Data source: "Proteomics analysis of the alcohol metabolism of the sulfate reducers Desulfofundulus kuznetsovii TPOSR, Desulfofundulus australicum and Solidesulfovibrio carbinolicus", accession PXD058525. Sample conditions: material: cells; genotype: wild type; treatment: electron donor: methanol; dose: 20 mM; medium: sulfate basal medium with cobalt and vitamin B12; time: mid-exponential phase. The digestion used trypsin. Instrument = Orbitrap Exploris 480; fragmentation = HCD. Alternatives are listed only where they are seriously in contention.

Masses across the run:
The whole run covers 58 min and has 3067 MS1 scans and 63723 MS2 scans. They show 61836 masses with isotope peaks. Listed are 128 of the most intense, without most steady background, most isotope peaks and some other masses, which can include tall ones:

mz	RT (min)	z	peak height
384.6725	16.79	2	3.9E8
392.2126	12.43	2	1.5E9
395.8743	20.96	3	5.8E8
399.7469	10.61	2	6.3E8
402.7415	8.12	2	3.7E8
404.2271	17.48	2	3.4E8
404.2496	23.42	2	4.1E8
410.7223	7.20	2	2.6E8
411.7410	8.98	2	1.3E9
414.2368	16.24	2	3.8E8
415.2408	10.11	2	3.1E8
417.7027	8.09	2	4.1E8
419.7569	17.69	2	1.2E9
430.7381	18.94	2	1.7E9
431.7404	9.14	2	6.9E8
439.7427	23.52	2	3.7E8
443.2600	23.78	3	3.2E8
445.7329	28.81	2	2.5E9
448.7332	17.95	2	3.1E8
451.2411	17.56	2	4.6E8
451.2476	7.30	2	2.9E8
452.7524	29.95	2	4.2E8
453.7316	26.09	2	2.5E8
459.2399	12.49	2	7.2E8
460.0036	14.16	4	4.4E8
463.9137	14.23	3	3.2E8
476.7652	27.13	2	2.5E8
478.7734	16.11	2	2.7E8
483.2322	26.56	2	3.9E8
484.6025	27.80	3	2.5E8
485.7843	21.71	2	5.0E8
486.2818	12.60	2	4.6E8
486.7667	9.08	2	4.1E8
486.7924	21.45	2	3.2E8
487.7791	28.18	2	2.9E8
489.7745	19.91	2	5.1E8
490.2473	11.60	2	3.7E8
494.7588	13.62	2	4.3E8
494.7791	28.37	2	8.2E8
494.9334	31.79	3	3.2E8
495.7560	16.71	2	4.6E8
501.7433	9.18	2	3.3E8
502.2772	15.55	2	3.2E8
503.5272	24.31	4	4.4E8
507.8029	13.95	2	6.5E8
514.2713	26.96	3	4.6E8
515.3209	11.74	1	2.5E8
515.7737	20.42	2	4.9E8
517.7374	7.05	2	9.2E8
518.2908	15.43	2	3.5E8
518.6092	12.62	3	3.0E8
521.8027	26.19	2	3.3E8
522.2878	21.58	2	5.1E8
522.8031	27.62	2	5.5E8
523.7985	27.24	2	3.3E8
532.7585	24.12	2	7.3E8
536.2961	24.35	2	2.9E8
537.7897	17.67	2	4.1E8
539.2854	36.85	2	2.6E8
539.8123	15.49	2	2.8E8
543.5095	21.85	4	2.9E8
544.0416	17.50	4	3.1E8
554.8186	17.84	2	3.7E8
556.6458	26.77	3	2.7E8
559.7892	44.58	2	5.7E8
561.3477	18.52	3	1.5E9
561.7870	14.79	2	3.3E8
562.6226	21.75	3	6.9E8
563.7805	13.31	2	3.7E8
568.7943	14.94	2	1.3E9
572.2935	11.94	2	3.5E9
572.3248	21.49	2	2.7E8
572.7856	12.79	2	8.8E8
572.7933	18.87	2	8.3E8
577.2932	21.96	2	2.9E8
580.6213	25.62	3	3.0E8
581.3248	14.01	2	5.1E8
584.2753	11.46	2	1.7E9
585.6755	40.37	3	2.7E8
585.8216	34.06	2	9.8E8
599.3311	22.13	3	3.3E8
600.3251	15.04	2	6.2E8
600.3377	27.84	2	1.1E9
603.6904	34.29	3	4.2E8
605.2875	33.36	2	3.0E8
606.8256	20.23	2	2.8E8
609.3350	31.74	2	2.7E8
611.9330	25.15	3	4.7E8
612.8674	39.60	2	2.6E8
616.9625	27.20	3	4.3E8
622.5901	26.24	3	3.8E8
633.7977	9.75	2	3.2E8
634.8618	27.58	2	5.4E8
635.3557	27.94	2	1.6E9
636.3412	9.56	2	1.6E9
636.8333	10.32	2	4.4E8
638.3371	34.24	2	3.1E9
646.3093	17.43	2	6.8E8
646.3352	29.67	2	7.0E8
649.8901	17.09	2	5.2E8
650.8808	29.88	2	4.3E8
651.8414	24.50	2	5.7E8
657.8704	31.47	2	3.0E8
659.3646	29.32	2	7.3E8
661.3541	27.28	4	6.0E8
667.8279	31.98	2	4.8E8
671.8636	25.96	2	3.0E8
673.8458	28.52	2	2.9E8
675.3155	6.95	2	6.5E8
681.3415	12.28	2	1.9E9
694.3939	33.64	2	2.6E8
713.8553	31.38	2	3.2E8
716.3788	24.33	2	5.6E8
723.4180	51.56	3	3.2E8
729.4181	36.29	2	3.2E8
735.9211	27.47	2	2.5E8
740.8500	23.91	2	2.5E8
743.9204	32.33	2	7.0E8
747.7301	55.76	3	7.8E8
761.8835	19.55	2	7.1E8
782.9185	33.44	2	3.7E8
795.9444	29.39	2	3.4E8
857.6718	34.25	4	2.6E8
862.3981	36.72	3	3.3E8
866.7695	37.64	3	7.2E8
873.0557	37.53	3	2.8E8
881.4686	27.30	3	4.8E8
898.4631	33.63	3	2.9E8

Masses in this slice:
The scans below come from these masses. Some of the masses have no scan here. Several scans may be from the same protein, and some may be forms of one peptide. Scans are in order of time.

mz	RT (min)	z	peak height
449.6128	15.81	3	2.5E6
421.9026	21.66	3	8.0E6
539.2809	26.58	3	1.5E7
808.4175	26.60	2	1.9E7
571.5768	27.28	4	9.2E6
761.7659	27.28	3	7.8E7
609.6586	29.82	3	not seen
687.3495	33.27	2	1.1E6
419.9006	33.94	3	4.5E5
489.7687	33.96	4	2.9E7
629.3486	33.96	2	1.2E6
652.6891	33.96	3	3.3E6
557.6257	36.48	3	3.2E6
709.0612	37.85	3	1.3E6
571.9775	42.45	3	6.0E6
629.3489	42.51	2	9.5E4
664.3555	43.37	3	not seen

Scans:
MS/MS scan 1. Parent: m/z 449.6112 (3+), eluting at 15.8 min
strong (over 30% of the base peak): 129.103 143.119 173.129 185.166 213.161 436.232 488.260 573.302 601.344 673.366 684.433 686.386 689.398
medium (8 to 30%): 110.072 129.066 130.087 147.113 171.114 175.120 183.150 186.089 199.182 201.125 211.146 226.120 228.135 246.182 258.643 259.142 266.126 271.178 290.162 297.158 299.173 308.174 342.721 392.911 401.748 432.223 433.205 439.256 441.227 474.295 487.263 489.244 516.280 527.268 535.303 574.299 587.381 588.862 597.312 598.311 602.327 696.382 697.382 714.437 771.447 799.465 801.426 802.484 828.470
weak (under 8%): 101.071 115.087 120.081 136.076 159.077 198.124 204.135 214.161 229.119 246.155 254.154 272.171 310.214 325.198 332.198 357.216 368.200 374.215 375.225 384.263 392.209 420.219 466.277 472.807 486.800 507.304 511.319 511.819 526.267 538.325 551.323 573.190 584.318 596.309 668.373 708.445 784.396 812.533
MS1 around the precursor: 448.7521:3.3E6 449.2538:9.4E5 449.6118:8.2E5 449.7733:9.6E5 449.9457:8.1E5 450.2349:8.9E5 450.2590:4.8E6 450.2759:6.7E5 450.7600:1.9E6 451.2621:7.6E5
Peptide: GLHQVKPLVEVK, firm
Identified fragments:
- 147.113: y1
- 246.182: y2
- 375.225: y3
- 474.295: y4
- 587.381: y5
- 684.433: y6
- 342.721: y6^2
- 812.533: y7
- 588.862: y10^2
- 392.911: y10^3
- 171.114: b2
- 308.174: b3
- 436.232: b4
- 535.303: b5
- 332.198: b6^2
- 486.800: b9^2
- 551.323: b10^2
- 129.103: y1-18
- 130.087: y1-17
- 357.216: y3-18
- 511.819: y9-17^2
- 290.162: b3-18
- 143.119: a2
- 507.304: a5
- 310.214: int PLV
- 439.256: int PLVE
- 538.325: int PLVEV
- 101.071: immonium Q
- 110.072: immonium H

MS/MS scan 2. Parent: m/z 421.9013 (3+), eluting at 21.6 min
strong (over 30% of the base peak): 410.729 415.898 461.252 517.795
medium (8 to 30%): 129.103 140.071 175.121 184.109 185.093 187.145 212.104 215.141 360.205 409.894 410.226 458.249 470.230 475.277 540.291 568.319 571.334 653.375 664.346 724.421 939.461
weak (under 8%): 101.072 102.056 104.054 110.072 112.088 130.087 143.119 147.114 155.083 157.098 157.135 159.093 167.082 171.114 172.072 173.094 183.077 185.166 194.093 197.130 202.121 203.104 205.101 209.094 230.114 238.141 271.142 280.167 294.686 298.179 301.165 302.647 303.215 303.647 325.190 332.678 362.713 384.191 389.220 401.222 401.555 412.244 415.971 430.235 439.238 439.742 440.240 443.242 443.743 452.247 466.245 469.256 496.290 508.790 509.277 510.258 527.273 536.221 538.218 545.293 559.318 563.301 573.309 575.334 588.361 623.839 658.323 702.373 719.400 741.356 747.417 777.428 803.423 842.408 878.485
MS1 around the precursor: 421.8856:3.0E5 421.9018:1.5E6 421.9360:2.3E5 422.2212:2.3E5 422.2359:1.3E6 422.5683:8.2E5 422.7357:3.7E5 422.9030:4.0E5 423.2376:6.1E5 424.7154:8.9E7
Peptide: QTLTTMLSGRR, firm
Identified fragments:
- 175.121: y1
- 475.277: y4
- 238.141: y4^2
- 588.361: y5
- 294.686: y5^2
- 719.400: y6
- 360.205: y6^2
- 410.729: y7^2
- 461.252: y8^2
- 517.795: y9^2
- 568.319: y10^2
- 230.114: b2
- 545.293: b5
- 458.249: y4-17
- 571.334: y5-17
- 702.373: y6-17
- 803.423: y7-17
- 452.247: y8-18^2
- 508.790: y9-18^2
- 509.277: y9-17^2
- 559.318: y10-18^2
- 212.104: b2-18
- 325.190: b3-18
- 658.323: b6-18
- 101.072: a1
- 202.121: a2
- 415.898: precursor-18^3
- 185.093: int TT-18
- 187.145: int TL-28
- 197.130: int TL-18
- 203.104: int TT
- 215.141: int TL
- 301.165: int SGR
- 104.054: immonium M
- 112.088: immonium R-17

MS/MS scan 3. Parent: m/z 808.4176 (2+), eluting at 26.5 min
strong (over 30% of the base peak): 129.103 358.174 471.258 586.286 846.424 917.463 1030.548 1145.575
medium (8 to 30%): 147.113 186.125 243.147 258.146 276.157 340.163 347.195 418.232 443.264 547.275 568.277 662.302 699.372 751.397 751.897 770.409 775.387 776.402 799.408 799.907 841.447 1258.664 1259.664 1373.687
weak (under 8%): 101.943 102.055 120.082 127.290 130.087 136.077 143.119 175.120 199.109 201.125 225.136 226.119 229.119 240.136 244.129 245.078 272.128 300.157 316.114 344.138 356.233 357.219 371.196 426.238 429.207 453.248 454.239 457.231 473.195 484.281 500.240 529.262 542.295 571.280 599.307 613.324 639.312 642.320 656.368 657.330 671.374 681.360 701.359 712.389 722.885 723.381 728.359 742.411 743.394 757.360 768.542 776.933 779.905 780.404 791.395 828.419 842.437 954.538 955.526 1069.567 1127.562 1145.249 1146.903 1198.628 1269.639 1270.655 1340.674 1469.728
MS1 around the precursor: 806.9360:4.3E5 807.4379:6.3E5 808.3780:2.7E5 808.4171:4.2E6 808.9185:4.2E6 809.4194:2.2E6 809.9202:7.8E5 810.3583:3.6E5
Peptide: GGKDIDLAALDEAAEK, firm
Identified fragments:
- 147.113: y1
- 276.157: y2
- 347.195: y3
- 418.232: y4
- 547.275: y5
- 662.302: y6
- 775.387: y7
- 846.424: y8
- 917.463: y9
- 1030.548: y10
- 1145.575: y11
- 1258.664: y12
- 1373.687: y13
- 751.397: y14^2
- 779.905: y15^2
- 243.147: b3
- 358.174: b4
- 471.258: b5
- 586.286: b6
- 699.372: b7
- 770.409: b8
- 841.447: b9
- 954.538: b10
- 1069.567: b11
- 1269.639: b13
- 1340.674: b14
- 1469.728: b15
- 129.103: y1-18
- 130.087: y1-17
- 258.146: y2-18
- 529.262: y5-18
- 828.419: y8-18
- 1127.562: y11-18
- 225.136: b3-18
- 226.119: b3-17
- 340.163: b4-18
- 453.248: b5-18
- 568.277: b6-18
- 681.360: b7-18
- 443.264: a5
- 671.374: a7
- 742.411: a8
- 799.408: precursor-18^2
- 799.907: precursor-17^2
- 186.125: int GK
- 201.125: int DI-28
- 229.119: int DI
- 244.129: int KD
- 245.078: int DE
- 300.157: int DLA
- 316.114: int DEA
- 371.196: int DLAA
- 457.231: int DIDL
- 102.055: immonium E
- 751.897: y14^2 isotope
- 1259.664: y12 isotope

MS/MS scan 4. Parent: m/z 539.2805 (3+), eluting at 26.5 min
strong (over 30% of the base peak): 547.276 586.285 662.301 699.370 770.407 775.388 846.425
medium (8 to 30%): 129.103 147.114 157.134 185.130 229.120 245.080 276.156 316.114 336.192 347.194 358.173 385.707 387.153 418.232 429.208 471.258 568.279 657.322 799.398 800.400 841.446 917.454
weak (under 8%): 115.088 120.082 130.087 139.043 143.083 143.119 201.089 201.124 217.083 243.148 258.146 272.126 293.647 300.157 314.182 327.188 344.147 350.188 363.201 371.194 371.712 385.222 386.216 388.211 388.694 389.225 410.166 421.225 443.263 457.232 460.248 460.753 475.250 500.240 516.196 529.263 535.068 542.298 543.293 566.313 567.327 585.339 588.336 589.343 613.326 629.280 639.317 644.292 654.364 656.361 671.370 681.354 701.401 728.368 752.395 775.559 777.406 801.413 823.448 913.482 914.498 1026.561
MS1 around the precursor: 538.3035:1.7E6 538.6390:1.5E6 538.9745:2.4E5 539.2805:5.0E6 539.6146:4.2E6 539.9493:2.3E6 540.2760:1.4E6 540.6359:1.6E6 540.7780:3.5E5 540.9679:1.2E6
The same neutral mass as scan 3, at another charge and at about the same time. Recurring here: that scan's y2, y3, y4, y5, y6, y7, y8 and y9.
Peptide: GGKDIDLAALDEAAEK, firm
Identified fragments:
- 147.114: y1
- 276.156: y2
- 347.194: y3
- 418.232: y4
- 547.276: y5
- 662.301: y6
- 775.388: y7
- 846.425: y8
- 917.454: y9
- 243.148: b3
- 358.173: b4
- 471.258: b5
- 586.285: b6
- 293.647: b6^2
- 699.370: b7
- 350.188: b7^2
- 770.407: b8
- 385.707: b8^2
- 841.446: b9
- 421.225: b9^2
- 129.103: y1-18
- 130.087: y1-17
- 258.146: y2-18
- 529.263: y5-18
- 644.292: y6-18
- 568.279: b6-18
- 681.354: b7-18
- 752.395: b8-18
- 443.263: a5
- 671.370: a7
- 115.088: int AA-28
- 143.083: int AA
- 157.134: int LA-28
- 185.130: int LA
- 201.089: int EA
- 201.124: int DI-28
- 217.083: int DE-28
- 229.120: int DI
- 245.080: int DE
- 272.126: int EAA
- 300.157: int DLA
- 316.114: int DEA
- 344.147: int DID
- 371.194: int DLAA
- 387.153: int DEAA
- 457.232: int DIDL
Likely co-fragmented peptide: RIDPTTDLLISPGSK [z=3] - b3 385.222, y5 475.250, y6 588.336, b7 799.398

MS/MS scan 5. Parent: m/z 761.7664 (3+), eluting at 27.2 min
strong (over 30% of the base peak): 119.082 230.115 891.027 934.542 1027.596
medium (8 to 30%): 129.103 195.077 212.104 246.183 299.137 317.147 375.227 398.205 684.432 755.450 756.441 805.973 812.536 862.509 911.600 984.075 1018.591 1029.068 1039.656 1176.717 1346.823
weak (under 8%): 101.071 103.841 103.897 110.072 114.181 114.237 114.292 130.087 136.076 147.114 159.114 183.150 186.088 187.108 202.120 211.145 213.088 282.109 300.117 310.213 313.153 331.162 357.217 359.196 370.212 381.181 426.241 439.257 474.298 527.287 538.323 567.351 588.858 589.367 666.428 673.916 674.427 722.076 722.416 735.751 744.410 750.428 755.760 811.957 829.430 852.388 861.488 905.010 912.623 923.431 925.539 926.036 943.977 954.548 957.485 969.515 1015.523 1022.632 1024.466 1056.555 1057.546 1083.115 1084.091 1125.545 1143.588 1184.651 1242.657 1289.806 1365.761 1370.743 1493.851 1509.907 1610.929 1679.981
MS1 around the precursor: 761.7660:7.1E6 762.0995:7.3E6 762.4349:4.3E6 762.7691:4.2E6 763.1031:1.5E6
Relative to scan 1, the neutral mass is about 936.47 Da heavier. Recurring here: that scan's y1, y2, y3, y4, y6, y7 and y10^2.
Peptide: TQSVSGITYGLHQVKPLVEVK, firm
Identified fragments:
- 147.114: y1
- 246.183: y2
- 375.227: y3
- 474.298: y4
- 684.432: y6
- 812.536: y7
- 911.600: y8
- 1039.656: y9
- 1176.717: y10
- 588.858: y10^2
- 1289.806: y11
- 1346.823: y12
- 673.916: y12^2
- 755.450: y13^2
- 1610.929: y14
- 805.973: y14^2
- 862.509: y15^2
- 891.027: y16^2
- 934.542: y17^2
- 984.075: y18^2
- 1027.596: y19^2
- 230.115: b2
- 317.147: b3
- 129.103: y1-18
- 130.087: y1-17
- 357.217: y3-18
- 666.428: y6-18
- 1022.632: y9-17
- 925.539: y17-18^2
- 926.036: y17-17^2
- 1018.591: y19-18^2
- 1083.115: y20-17^2
- 212.104: b2-18
- 213.088: b2-17
- 299.137: b3-18
- 300.117: b3-17
- 398.205: b4-18
- 202.120: a2
- 755.760: precursor-18^3
- 159.114: int SV-28
- 183.150: int PL-28
- 187.108: int SV
- 211.145: int PL
- 310.213: int PLV
- 331.162: int SVSG
- 359.196: int SGIT
- 439.257: int PLVE
- 101.071: immonium Q
- 110.072: immonium H
- 136.076: immonium Y

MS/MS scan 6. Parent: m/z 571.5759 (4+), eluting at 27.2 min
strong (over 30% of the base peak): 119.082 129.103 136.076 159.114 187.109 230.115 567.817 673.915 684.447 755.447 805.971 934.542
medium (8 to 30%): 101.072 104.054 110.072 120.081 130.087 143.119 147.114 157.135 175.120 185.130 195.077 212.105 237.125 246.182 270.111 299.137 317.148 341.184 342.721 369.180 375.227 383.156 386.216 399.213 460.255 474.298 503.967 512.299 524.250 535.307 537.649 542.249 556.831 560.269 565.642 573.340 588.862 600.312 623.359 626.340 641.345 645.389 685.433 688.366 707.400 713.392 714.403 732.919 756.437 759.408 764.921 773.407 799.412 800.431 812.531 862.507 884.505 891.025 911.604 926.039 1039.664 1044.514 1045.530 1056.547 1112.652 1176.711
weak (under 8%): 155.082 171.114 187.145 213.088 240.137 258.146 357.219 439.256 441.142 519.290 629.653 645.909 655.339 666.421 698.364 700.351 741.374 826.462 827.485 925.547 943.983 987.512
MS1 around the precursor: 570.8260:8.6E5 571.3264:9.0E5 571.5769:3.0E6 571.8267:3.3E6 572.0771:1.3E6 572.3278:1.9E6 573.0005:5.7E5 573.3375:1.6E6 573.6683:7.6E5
Same neutral mass as scan 5, in a different charge state and at about the same time. Recurring here: that scan's y10, y10^2, y12^2, y13^2, y14^2, y15^2, y16^2 and y17^2.
Peptide: TQSVSGITYGLHQVKPLVEVK, firm
Identified fragments:
- 147.114: y1
- 246.182: y2
- 375.227: y3
- 474.298: y4
- 342.721: y6^2
- 812.531: y7
- 911.604: y8
- 1039.664: y9
- 1176.711: y10
- 588.862: y10^2
- 673.915: y12^2
- 755.447: y13^2
- 503.967: y13^3
- 805.971: y14^2
- 537.649: y14^3
- 862.507: y15^2
- 891.025: y16^2
- 934.542: y17^2
- 623.359: y17^3
- 230.115: b2
- 317.148: b3
- 560.269: b6
- 800.431: b15^2
- 129.103: y1-18
- 130.087: y1-17
- 357.219: y3-18
- 666.421: y6-18
- 925.547: y17-18^2
- 926.039: y17-17^2
- 212.105: b2-18
- 213.088: b2-17
- 299.137: b3-18
- 655.339: b7-18
- 143.119: int GI-28
- 159.114: int SV-28
- 171.114: int GI
- 187.109: int SV
- 240.137: int SGI-18
- 258.146: int SGI
- 439.256: int PLVE
- 101.072: immonium Q
- 110.072: immonium H
- 136.076: immonium Y

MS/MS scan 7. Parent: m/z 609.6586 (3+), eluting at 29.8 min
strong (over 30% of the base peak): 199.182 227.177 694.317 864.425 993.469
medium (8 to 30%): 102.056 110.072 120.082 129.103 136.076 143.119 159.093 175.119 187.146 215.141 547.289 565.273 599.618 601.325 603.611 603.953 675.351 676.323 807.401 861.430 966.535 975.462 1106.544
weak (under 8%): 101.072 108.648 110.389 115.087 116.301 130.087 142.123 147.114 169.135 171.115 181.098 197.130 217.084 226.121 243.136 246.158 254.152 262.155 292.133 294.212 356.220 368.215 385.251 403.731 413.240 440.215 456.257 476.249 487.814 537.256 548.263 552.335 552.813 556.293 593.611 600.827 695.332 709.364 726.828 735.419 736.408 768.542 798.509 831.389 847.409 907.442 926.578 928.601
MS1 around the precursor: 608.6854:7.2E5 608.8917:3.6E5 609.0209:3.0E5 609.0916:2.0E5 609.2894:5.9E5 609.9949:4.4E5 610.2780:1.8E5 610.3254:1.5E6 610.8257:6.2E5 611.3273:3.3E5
Peptide: RDLAPVTAAAWQAVDSR, fair
Identified fragments:
- 175.119: y1
- 262.155: y2
- 476.249: y4
- 547.289: y5
- 675.351: y6
- 861.430: y7
- 456.257: b4
- 966.535: b10
- 735.419: b7-18
- 736.408: b7-17
- 368.215: b7-18^2
- 403.731: b8-18^2
- 101.072: immonium Q
- 159.093: immonium W
Likely co-fragmented peptide: ILEGIEENFR [z=2] - b2 227.177, b3 356.220, b4 413.240, y4 565.273, y5 694.317, y6 807.401, y7 864.425, y8 993.469

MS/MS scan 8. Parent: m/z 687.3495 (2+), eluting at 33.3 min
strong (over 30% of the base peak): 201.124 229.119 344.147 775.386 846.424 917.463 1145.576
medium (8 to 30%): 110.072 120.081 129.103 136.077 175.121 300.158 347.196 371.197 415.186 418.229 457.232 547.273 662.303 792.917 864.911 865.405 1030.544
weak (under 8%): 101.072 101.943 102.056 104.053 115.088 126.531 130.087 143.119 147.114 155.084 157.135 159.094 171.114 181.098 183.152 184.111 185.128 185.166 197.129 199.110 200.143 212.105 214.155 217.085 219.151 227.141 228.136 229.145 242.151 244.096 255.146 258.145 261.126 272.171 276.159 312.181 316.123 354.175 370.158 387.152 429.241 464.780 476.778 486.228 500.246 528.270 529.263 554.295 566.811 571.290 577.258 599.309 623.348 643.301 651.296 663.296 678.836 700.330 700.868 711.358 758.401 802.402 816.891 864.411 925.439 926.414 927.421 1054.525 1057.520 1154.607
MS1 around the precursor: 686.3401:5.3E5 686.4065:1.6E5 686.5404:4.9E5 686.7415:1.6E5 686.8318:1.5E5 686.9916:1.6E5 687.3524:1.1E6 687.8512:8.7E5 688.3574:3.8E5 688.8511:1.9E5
Compared with scan 4, this peptide measures about 242.14 Da lighter. Recurring here: that scan's y2, y3, y4, y5, y6, y7, y8 and y9. Moved by the same mass: that scan's b5 to 229.119 (b2 here), b6 to 344.147 (b3 here), b7 to 457.232 (b4 here), b8 to 528.270 (b5 here), b9 to 599.309 (b6 here).
Peptide: DIDLAALDEAAEK, firm
Identified fragments:
- 147.114: y1
- 276.159: y2
- 347.196: y3
- 418.229: y4
- 547.273: y5
- 662.303: y6
- 775.386: y7
- 846.424: y8
- 917.463: y9
- 1030.544: y10
- 1145.576: y11
- 229.119: b2
- 344.147: b3
- 457.232: b4
- 528.270: b5
- 599.309: b6
- 129.103: y1-18
- 130.087: y1-17
- 258.145: y2-18
- 529.263: y5-18
- 201.124: a2
- 678.836: precursor-17^2
- 157.135: int LA-28
- 185.128: int LA
- 300.158: int DLA
- 371.197: int DLAA
- 387.152: int DEAA
- 102.056: immonium E

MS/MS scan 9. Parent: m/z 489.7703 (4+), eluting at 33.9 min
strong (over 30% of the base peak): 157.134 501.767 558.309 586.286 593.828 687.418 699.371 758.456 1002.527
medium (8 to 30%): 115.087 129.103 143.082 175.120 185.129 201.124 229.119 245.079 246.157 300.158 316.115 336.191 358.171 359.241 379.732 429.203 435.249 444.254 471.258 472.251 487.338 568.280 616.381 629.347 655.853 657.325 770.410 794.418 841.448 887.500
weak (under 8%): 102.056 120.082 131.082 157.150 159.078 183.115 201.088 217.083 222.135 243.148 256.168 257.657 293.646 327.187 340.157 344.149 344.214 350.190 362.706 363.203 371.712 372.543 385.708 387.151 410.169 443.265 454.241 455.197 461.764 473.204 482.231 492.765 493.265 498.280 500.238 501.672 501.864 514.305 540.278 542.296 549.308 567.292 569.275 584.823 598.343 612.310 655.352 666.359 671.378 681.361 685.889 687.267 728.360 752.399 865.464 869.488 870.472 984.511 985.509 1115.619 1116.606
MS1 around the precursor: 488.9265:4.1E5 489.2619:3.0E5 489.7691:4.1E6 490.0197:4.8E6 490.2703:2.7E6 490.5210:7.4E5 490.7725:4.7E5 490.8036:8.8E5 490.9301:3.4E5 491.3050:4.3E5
Relative to scan 3, the neutral mass is about 340.23 Da heavier. Shared peaks include scan 3's b3, b4, b5, b6, b7, b8 and b9. Moved by the same mass: that scan's y1 to 487.338 (y4 here), y2 to 616.381 (y5 here), y3 to 687.418 (y6 here), y4 to 758.456 (y7 here), y5 to 887.500 (y8 here).
Peptide: GGKDIDLAALDEAAEKLAR, firm
Identified fragments:
- 175.120: y1
- 246.157: y2
- 359.241: y3
- 487.338: y4
- 616.381: y5
- 687.418: y6
- 344.214: y6^2
- 758.456: y7
- 379.732: y7^2
- 887.500: y8
- 444.254: y8^2
- 1002.527: y9
- 501.767: y9^2
- 1115.619: y10
- 558.309: y10^2
- 372.543: y10^3
- 593.828: y11^2
- 629.347: y12^2
- 685.889: y13^2
- 243.148: b3
- 358.171: b4
- 471.258: b5
- 586.286: b6
- 293.646: b6^2
- 699.371: b7
- 350.190: b7^2
- 770.410: b8
- 385.708: b8^2
- 841.448: b9
- 869.488: y8-18
- 870.472: y8-17
- 435.249: y8-18^2
- 984.511: y9-18
- 985.509: y9-17
- 492.765: y9-18^2
- 549.308: y10-18^2
- 584.823: y11-18^2
- 568.280: b6-18
- 681.361: b7-18
- 752.399: b8-18
- 443.265: a5
- 671.378: a7
- 115.087: int AA-28
- 143.082: int AA
- 201.088: int EA
- 201.124: int DI-28
- 217.083: int DE-28
- 229.119: int DI
- 245.079: int DE
- 256.168: int LAA
- 300.158: int DLA
- 316.115: int DEA
- 344.149: int DID
- 387.151: int DEAA
- 429.203: int ALDE
- 102.056: immonium E
Likely co-fragmented peptide: IAGAVGFSTR [z=2] - b2 185.129, y3 363.203, y5 567.292, y6 666.359, y8 794.418

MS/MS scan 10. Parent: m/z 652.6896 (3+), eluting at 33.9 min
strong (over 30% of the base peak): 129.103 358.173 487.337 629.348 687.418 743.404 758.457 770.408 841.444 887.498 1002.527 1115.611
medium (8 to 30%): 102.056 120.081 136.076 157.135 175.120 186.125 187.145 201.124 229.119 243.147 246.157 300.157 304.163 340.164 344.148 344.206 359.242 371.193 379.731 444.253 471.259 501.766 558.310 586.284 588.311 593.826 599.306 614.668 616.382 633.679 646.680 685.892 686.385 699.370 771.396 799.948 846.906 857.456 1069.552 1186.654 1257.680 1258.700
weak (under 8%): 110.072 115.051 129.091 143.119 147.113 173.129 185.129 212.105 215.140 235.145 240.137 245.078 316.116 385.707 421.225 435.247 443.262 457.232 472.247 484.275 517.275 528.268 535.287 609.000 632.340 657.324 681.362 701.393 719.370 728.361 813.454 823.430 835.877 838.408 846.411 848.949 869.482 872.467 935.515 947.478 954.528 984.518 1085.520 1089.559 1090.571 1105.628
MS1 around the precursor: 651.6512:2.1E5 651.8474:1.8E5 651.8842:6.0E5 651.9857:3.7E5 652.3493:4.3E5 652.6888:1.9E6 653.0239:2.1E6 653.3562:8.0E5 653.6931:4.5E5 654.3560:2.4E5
Same neutral mass as scan 9, at another charge and at about the same time. Recurring here: that scan's y8^2, y9, y9^2, y10, y10^2, y11^2, y12^2 and y13^2.
Peptide: GGKDIDLAALDEAAEKLAR, firm
Identified fragments:
- 175.120: y1
- 246.157: y2
- 359.242: y3
- 487.337: y4
- 616.382: y5
- 687.418: y6
- 758.457: y7
- 379.731: y7^2
- 887.498: y8
- 444.253: y8^2
- 1002.527: y9
- 501.766: y9^2
- 1115.611: y10
- 558.310: y10^2
- 1186.654: y11
- 593.826: y11^2
- 1257.680: y12
- 629.348: y12^2
- 685.892: y13^2
- 743.404: y14^2
- 799.948: y15^2
- 857.456: y16^2
- 633.679: y18^3
- 115.051: b2
- 243.147: b3
- 358.173: b4
- 471.259: b5
- 586.284: b6
- 699.370: b7
- 770.408: b8
- 385.707: b8^2
- 841.444: b9
- 421.225: b9^2
- 954.528: b10
- 1069.552: b11
- 535.287: b11^2
- 869.482: y8-18
- 435.247: y8-18^2
- 984.518: y9-18
- 848.949: y16-17^2
- 340.164: b4-18
- 681.362: b7-18
- 823.430: b9-18
- 443.262: a5
- 813.454: a9
- 646.680: precursor-18^3
- 157.135: int LA-28
- 185.129: int LA
- 186.125: int GK
- 201.124: int DI-28
- 229.119: int DI
- 245.078: int DE
- 300.157: int DLA
- 316.116: int DEA
- 344.148: int DID
- 371.193: int DLAA
- 457.232: int DIDL
- 102.056: immonium E

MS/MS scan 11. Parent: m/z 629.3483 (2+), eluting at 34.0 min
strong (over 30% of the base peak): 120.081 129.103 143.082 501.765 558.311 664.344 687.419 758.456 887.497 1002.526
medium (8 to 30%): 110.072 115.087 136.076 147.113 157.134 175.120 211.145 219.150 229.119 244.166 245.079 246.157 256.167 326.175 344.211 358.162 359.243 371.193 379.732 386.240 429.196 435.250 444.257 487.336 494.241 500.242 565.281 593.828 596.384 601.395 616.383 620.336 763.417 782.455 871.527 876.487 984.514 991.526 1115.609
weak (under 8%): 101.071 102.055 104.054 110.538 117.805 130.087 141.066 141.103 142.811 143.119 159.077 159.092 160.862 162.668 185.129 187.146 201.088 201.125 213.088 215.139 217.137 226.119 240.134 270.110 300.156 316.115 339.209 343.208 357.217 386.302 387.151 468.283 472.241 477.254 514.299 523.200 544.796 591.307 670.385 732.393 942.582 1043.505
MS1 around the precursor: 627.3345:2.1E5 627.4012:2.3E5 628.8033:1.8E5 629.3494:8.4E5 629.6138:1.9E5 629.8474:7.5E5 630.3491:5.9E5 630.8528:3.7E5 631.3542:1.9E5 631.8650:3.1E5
Relative to scan 10, the neutral mass is about 698.36 Da lighter. The two peak together, so the shorter may have broken off the longer in the ion source. Recurring here: that scan's y7^2, y8, y8^2, y9, y9^2, y10, y10^2 and y11^2. Moved by the same mass: scan 10's b9 to 143.082 (b2 here), b10 to 256.167 (b3 here), b11 to 371.193 (b4 here).
Peptide: AALDEAAEKLAR, firm
Identified fragments:
- 175.120: y1
- 246.157: y2
- 359.243: y3
- 487.336: y4
- 616.383: y5
- 687.419: y6
- 344.211: y6^2
- 758.456: y7
- 379.732: y7^2
- 887.497: y8
- 444.257: y8^2
- 1002.526: y9
- 501.765: y9^2
- 1115.609: y10
- 558.311: y10^2
- 593.828: y11^2
- 143.082: b2
- 256.167: b3
- 371.193: b4
- 500.242: b5
- 670.385: y6-17
- 435.250: y8-18^2
- 984.514: y9-18
- 115.087: a2
- 472.241: a5
- 620.336: precursor-18^2
- 157.134: int AL-28
- 185.129: int AL
- 201.088: int EA
- 201.125: int LD-28
- 229.119: int LD
- 245.079: int DE
- 300.156: int ALD
- 316.115: int DEA
- 358.162: int LDE
- 387.151: int DEAA
- 102.055: immonium E

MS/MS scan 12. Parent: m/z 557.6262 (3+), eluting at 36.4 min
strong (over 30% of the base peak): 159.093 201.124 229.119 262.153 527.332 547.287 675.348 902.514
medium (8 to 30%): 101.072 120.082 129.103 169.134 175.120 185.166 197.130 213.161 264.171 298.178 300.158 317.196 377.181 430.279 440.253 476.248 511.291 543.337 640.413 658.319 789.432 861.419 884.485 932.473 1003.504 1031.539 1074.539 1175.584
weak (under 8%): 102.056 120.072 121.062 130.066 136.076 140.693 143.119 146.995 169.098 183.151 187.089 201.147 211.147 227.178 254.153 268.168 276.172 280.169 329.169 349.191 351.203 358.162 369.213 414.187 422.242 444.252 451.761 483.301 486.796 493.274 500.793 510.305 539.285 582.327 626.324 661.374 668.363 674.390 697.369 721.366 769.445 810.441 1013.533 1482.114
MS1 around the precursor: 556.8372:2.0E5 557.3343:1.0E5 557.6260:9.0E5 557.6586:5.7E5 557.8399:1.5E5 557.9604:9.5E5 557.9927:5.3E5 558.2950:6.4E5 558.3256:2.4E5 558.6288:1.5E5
Peptide: DLAPVTAAAWQAVDSR, firm
Identified fragments:
- 175.120: y1
- 262.153: y2
- 377.181: y3
- 476.248: y4
- 547.287: y5
- 675.348: y6
- 861.419: y7
- 932.473: y8
- 1003.504: y9
- 1074.539: y10
- 1175.584: y11
- 229.119: b2
- 300.158: b3
- 668.363: b7
- 810.441: b9
- 658.319: y6-17
- 329.169: y6-18^2
- 201.124: a2
- 169.098: int AP
- 169.134: int PV-28
- 197.130: int PV
- 268.168: int APV
- 280.169: int PVT-18
- 298.178: int PVT
- 369.213: int APVT
- 440.253: int PVTAA
- 511.291: int PVTAAA
- 101.072: immonium Q
- 159.093: immonium W
Likely co-fragmented peptide: FKVLGELDELPLAAR [z=3] - b2 276.172, y3 317.196, y4 430.279, y5 527.332, y6 640.413, b6 674.390, y8 884.485

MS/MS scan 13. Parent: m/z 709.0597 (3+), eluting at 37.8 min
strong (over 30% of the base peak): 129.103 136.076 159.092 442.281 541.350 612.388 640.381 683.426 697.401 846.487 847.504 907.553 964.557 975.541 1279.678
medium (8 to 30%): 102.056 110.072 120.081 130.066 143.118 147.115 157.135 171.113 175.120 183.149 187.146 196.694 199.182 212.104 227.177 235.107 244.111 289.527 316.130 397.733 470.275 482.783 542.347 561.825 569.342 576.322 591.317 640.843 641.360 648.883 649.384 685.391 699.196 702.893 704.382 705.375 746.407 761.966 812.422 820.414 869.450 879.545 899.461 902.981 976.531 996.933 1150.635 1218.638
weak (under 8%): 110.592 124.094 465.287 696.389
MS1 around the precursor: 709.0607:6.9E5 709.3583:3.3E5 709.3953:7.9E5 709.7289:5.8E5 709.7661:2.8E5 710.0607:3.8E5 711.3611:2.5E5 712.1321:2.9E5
Peptide: RVVDVAGPLGWEYAAVPLGR, firm
Identified fragments:
- 175.120: y1
- 442.281: y4
- 541.350: y5
- 612.388: y6
- 683.426: y7
- 846.487: y8
- 975.541: y9
- 1218.638: y11
- 470.275: b4
- 569.342: b5
- 640.381: b6
- 697.401: b7
- 397.733: b8^2
- 907.553: b9
- 964.557: b10
- 482.783: b10^2
- 1150.635: b11
- 1279.678: b12
- 976.531: y19-17^2
- 120.081: b2-17^2
- 879.545: a9
- 143.118: int VA-28
- 171.113: int VA
- 235.107: int YA
- 244.111: int GW
- 316.130: int WE
- 102.056: immonium E
- 136.076: immonium Y
- 159.092: immonium W

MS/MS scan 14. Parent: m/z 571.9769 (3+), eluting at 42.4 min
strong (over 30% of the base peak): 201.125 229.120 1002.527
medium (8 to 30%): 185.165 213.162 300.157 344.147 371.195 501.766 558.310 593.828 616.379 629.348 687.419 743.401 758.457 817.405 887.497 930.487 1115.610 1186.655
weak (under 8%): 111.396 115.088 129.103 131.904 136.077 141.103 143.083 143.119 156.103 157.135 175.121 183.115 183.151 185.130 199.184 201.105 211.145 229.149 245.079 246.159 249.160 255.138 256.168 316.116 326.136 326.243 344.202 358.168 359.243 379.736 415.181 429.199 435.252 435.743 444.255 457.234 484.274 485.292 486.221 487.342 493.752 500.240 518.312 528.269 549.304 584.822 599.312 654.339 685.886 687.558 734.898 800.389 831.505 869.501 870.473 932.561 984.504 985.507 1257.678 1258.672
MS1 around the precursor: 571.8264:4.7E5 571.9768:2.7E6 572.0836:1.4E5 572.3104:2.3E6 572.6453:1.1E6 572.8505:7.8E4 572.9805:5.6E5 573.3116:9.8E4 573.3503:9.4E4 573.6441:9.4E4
Compared with scan 10, the neutral mass is about 242.14 Da lighter. The peaks in common include scan 10's y10, y10^2, y11, y11^2, y12, y12^2, y13^2 and y14^2. Shifted by that mass: scan 10's b5 to 229.120 (b2 here), b6 to 344.147 (b3 here), b7 to 457.234 (b4 here), b8 to 528.269 (b5 here), b9 to 599.312 (b6 here).
Peptide: DIDLAALDEAAEKLAR, firm
Identified fragments:
- 175.121: y1
- 246.159: y2
- 359.243: y3
- 487.342: y4
- 616.379: y5
- 687.419: y6
- 758.457: y7
- 379.736: y7^2
- 887.497: y8
- 444.255: y8^2
- 1002.527: y9
- 501.766: y9^2
- 1115.610: y10
- 558.310: y10^2
- 1186.655: y11
- 593.828: y11^2
- 1257.678: y12
- 629.348: y12^2
- 685.886: y13^2
- 743.401: y14^2
- 229.120: b2
- 344.147: b3
- 457.234: b4
- 528.269: b5
- 599.312: b6
- 869.501: y8-18
- 870.473: y8-17
- 435.252: y8-18^2
- 435.743: y8-17^2
- 984.504: y9-18
- 985.507: y9-17
- 549.304: y10-18^2
- 584.822: y11-18^2
- 734.898: y14-17^2
- 326.136: b3-18
- 201.125: a2
- 115.088: int AA-28
- 143.083: int AA
- 157.135: int LA-28
- 185.130: int LA
- 245.079: int DE
- 256.168: int LAA
- 300.157: int DLA
- 316.116: int DEA
- 371.195: int DLAA
- 429.199: int ALDE
- 1258.672: y12 isotope

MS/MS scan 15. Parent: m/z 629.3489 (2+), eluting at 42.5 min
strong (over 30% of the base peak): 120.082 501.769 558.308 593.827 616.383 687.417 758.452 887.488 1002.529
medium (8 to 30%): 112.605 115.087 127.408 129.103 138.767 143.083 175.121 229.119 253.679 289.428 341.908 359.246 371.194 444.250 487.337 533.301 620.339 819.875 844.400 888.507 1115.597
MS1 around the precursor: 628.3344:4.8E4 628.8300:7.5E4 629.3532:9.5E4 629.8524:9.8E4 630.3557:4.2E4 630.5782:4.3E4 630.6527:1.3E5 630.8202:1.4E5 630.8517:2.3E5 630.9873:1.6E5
Same precursor as scan 11, but 9 min later. Shared peaks include that scan's y7, y8, y8^2, y9, y9^2, y10, y10^2 and y11^2.
Peptide: AALDEAAEKLAR, firm
Identified fragments:
- 175.121: y1
- 359.246: y3
- 487.337: y4
- 616.383: y5
- 687.417: y6
- 758.452: y7
- 887.488: y8
- 444.250: y8^2
- 1002.529: y9
- 501.769: y9^2
- 1115.597: y10
- 558.308: y10^2
- 593.827: y11^2
- 143.083: b2
- 371.194: b4
- 115.087: a2
- 620.339: precursor-18^2
- 229.119: int LD

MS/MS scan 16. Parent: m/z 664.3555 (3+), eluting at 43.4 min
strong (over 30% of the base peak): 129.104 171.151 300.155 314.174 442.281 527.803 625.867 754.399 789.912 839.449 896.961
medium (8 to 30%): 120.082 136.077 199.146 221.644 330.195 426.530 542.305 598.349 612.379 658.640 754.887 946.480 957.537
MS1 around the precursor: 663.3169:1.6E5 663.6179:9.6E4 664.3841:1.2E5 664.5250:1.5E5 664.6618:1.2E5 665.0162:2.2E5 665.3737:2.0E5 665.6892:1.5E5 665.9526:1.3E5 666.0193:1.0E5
Peptide: VVDVAGPLGWEYAAVPLGR plus a sodium ion in place of a proton (+21.982 Da), site not determined, tentative
Identified fragments:
- 442.281: y4
- 221.644: y4^2
- 754.399: y14^2
- 789.912: y15^2
- 839.449: y16^2
- 896.961: y17^2
- 199.146: b2
- 314.174: b3
- 171.151: a2
- 136.077: immonium Y

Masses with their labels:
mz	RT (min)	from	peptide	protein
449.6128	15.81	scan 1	GLHQVKPLVEVK	Bacteriocin (A0A4P6HJ62)
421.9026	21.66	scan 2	QTLTTMLSGRR	Bacteriocin (A0A4P6HJ62)
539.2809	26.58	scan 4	GGKDIDLAALDEAAEK	Bacteriocin (A0A4P6HJ62)
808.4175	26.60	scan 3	GGKDIDLAALDEAAEK	Bacteriocin (A0A4P6HJ62)
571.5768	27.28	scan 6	TQSVSGITYGLHQVKPLVEVK	Bacteriocin (A0A4P6HJ62)
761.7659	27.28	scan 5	TQSVSGITYGLHQVKPLVEVK	Bacteriocin (A0A4P6HJ62)
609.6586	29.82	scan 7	RDLAPVTAAAWQAVDSR (uncertain)	Bacteriocin (A0A4P6HJ62), if the peptide is right
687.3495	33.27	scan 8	DIDLAALDEAAEK	Bacteriocin (A0A4P6HJ62)
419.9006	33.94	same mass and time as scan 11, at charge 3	AALDEAAEKLAR	Bacteriocin (A0A4P6HJ62)
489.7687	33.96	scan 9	GGKDIDLAALDEAAEKLAR	Bacteriocin (A0A4P6HJ62)
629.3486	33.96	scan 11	AALDEAAEKLAR	Bacteriocin (A0A4P6HJ62)
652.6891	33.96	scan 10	GGKDIDLAALDEAAEKLAR	Bacteriocin (A0A4P6HJ62)
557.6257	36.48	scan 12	DLAPVTAAAWQAVDSR	Bacteriocin (A0A4P6HJ62)
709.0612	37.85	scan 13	RVVDVAGPLGWEYAAVPLGR	Bacteriocin (A0A4P6HJ62)
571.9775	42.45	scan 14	DIDLAALDEAAEKLAR	Bacteriocin (A0A4P6HJ62)
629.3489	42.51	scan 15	AALDEAAEKLAR	Bacteriocin (A0A4P6HJ62)
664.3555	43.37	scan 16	VVDVAGPLGWEYAAVPLGR with a sodium ion in place of a proton (+21.982 Da); the site is not settled (only a guess)	Bacteriocin (A0A4P6HJ62), if the peptide is right

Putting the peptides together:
- Scans 1, 2, 3, 4, 5, 6, 8, 9, 10, 11, 12, 13, 14 and 15: 10 peptides of Bacteriocin (C3Y92_07770, A0A4P6HJ62, Solidesulfovibrio carbinolicus). These scans cover residues 7-22, 25-54, 60-80 and 96-114 of its 268 residues. Scans 7 and 16 may belong here too.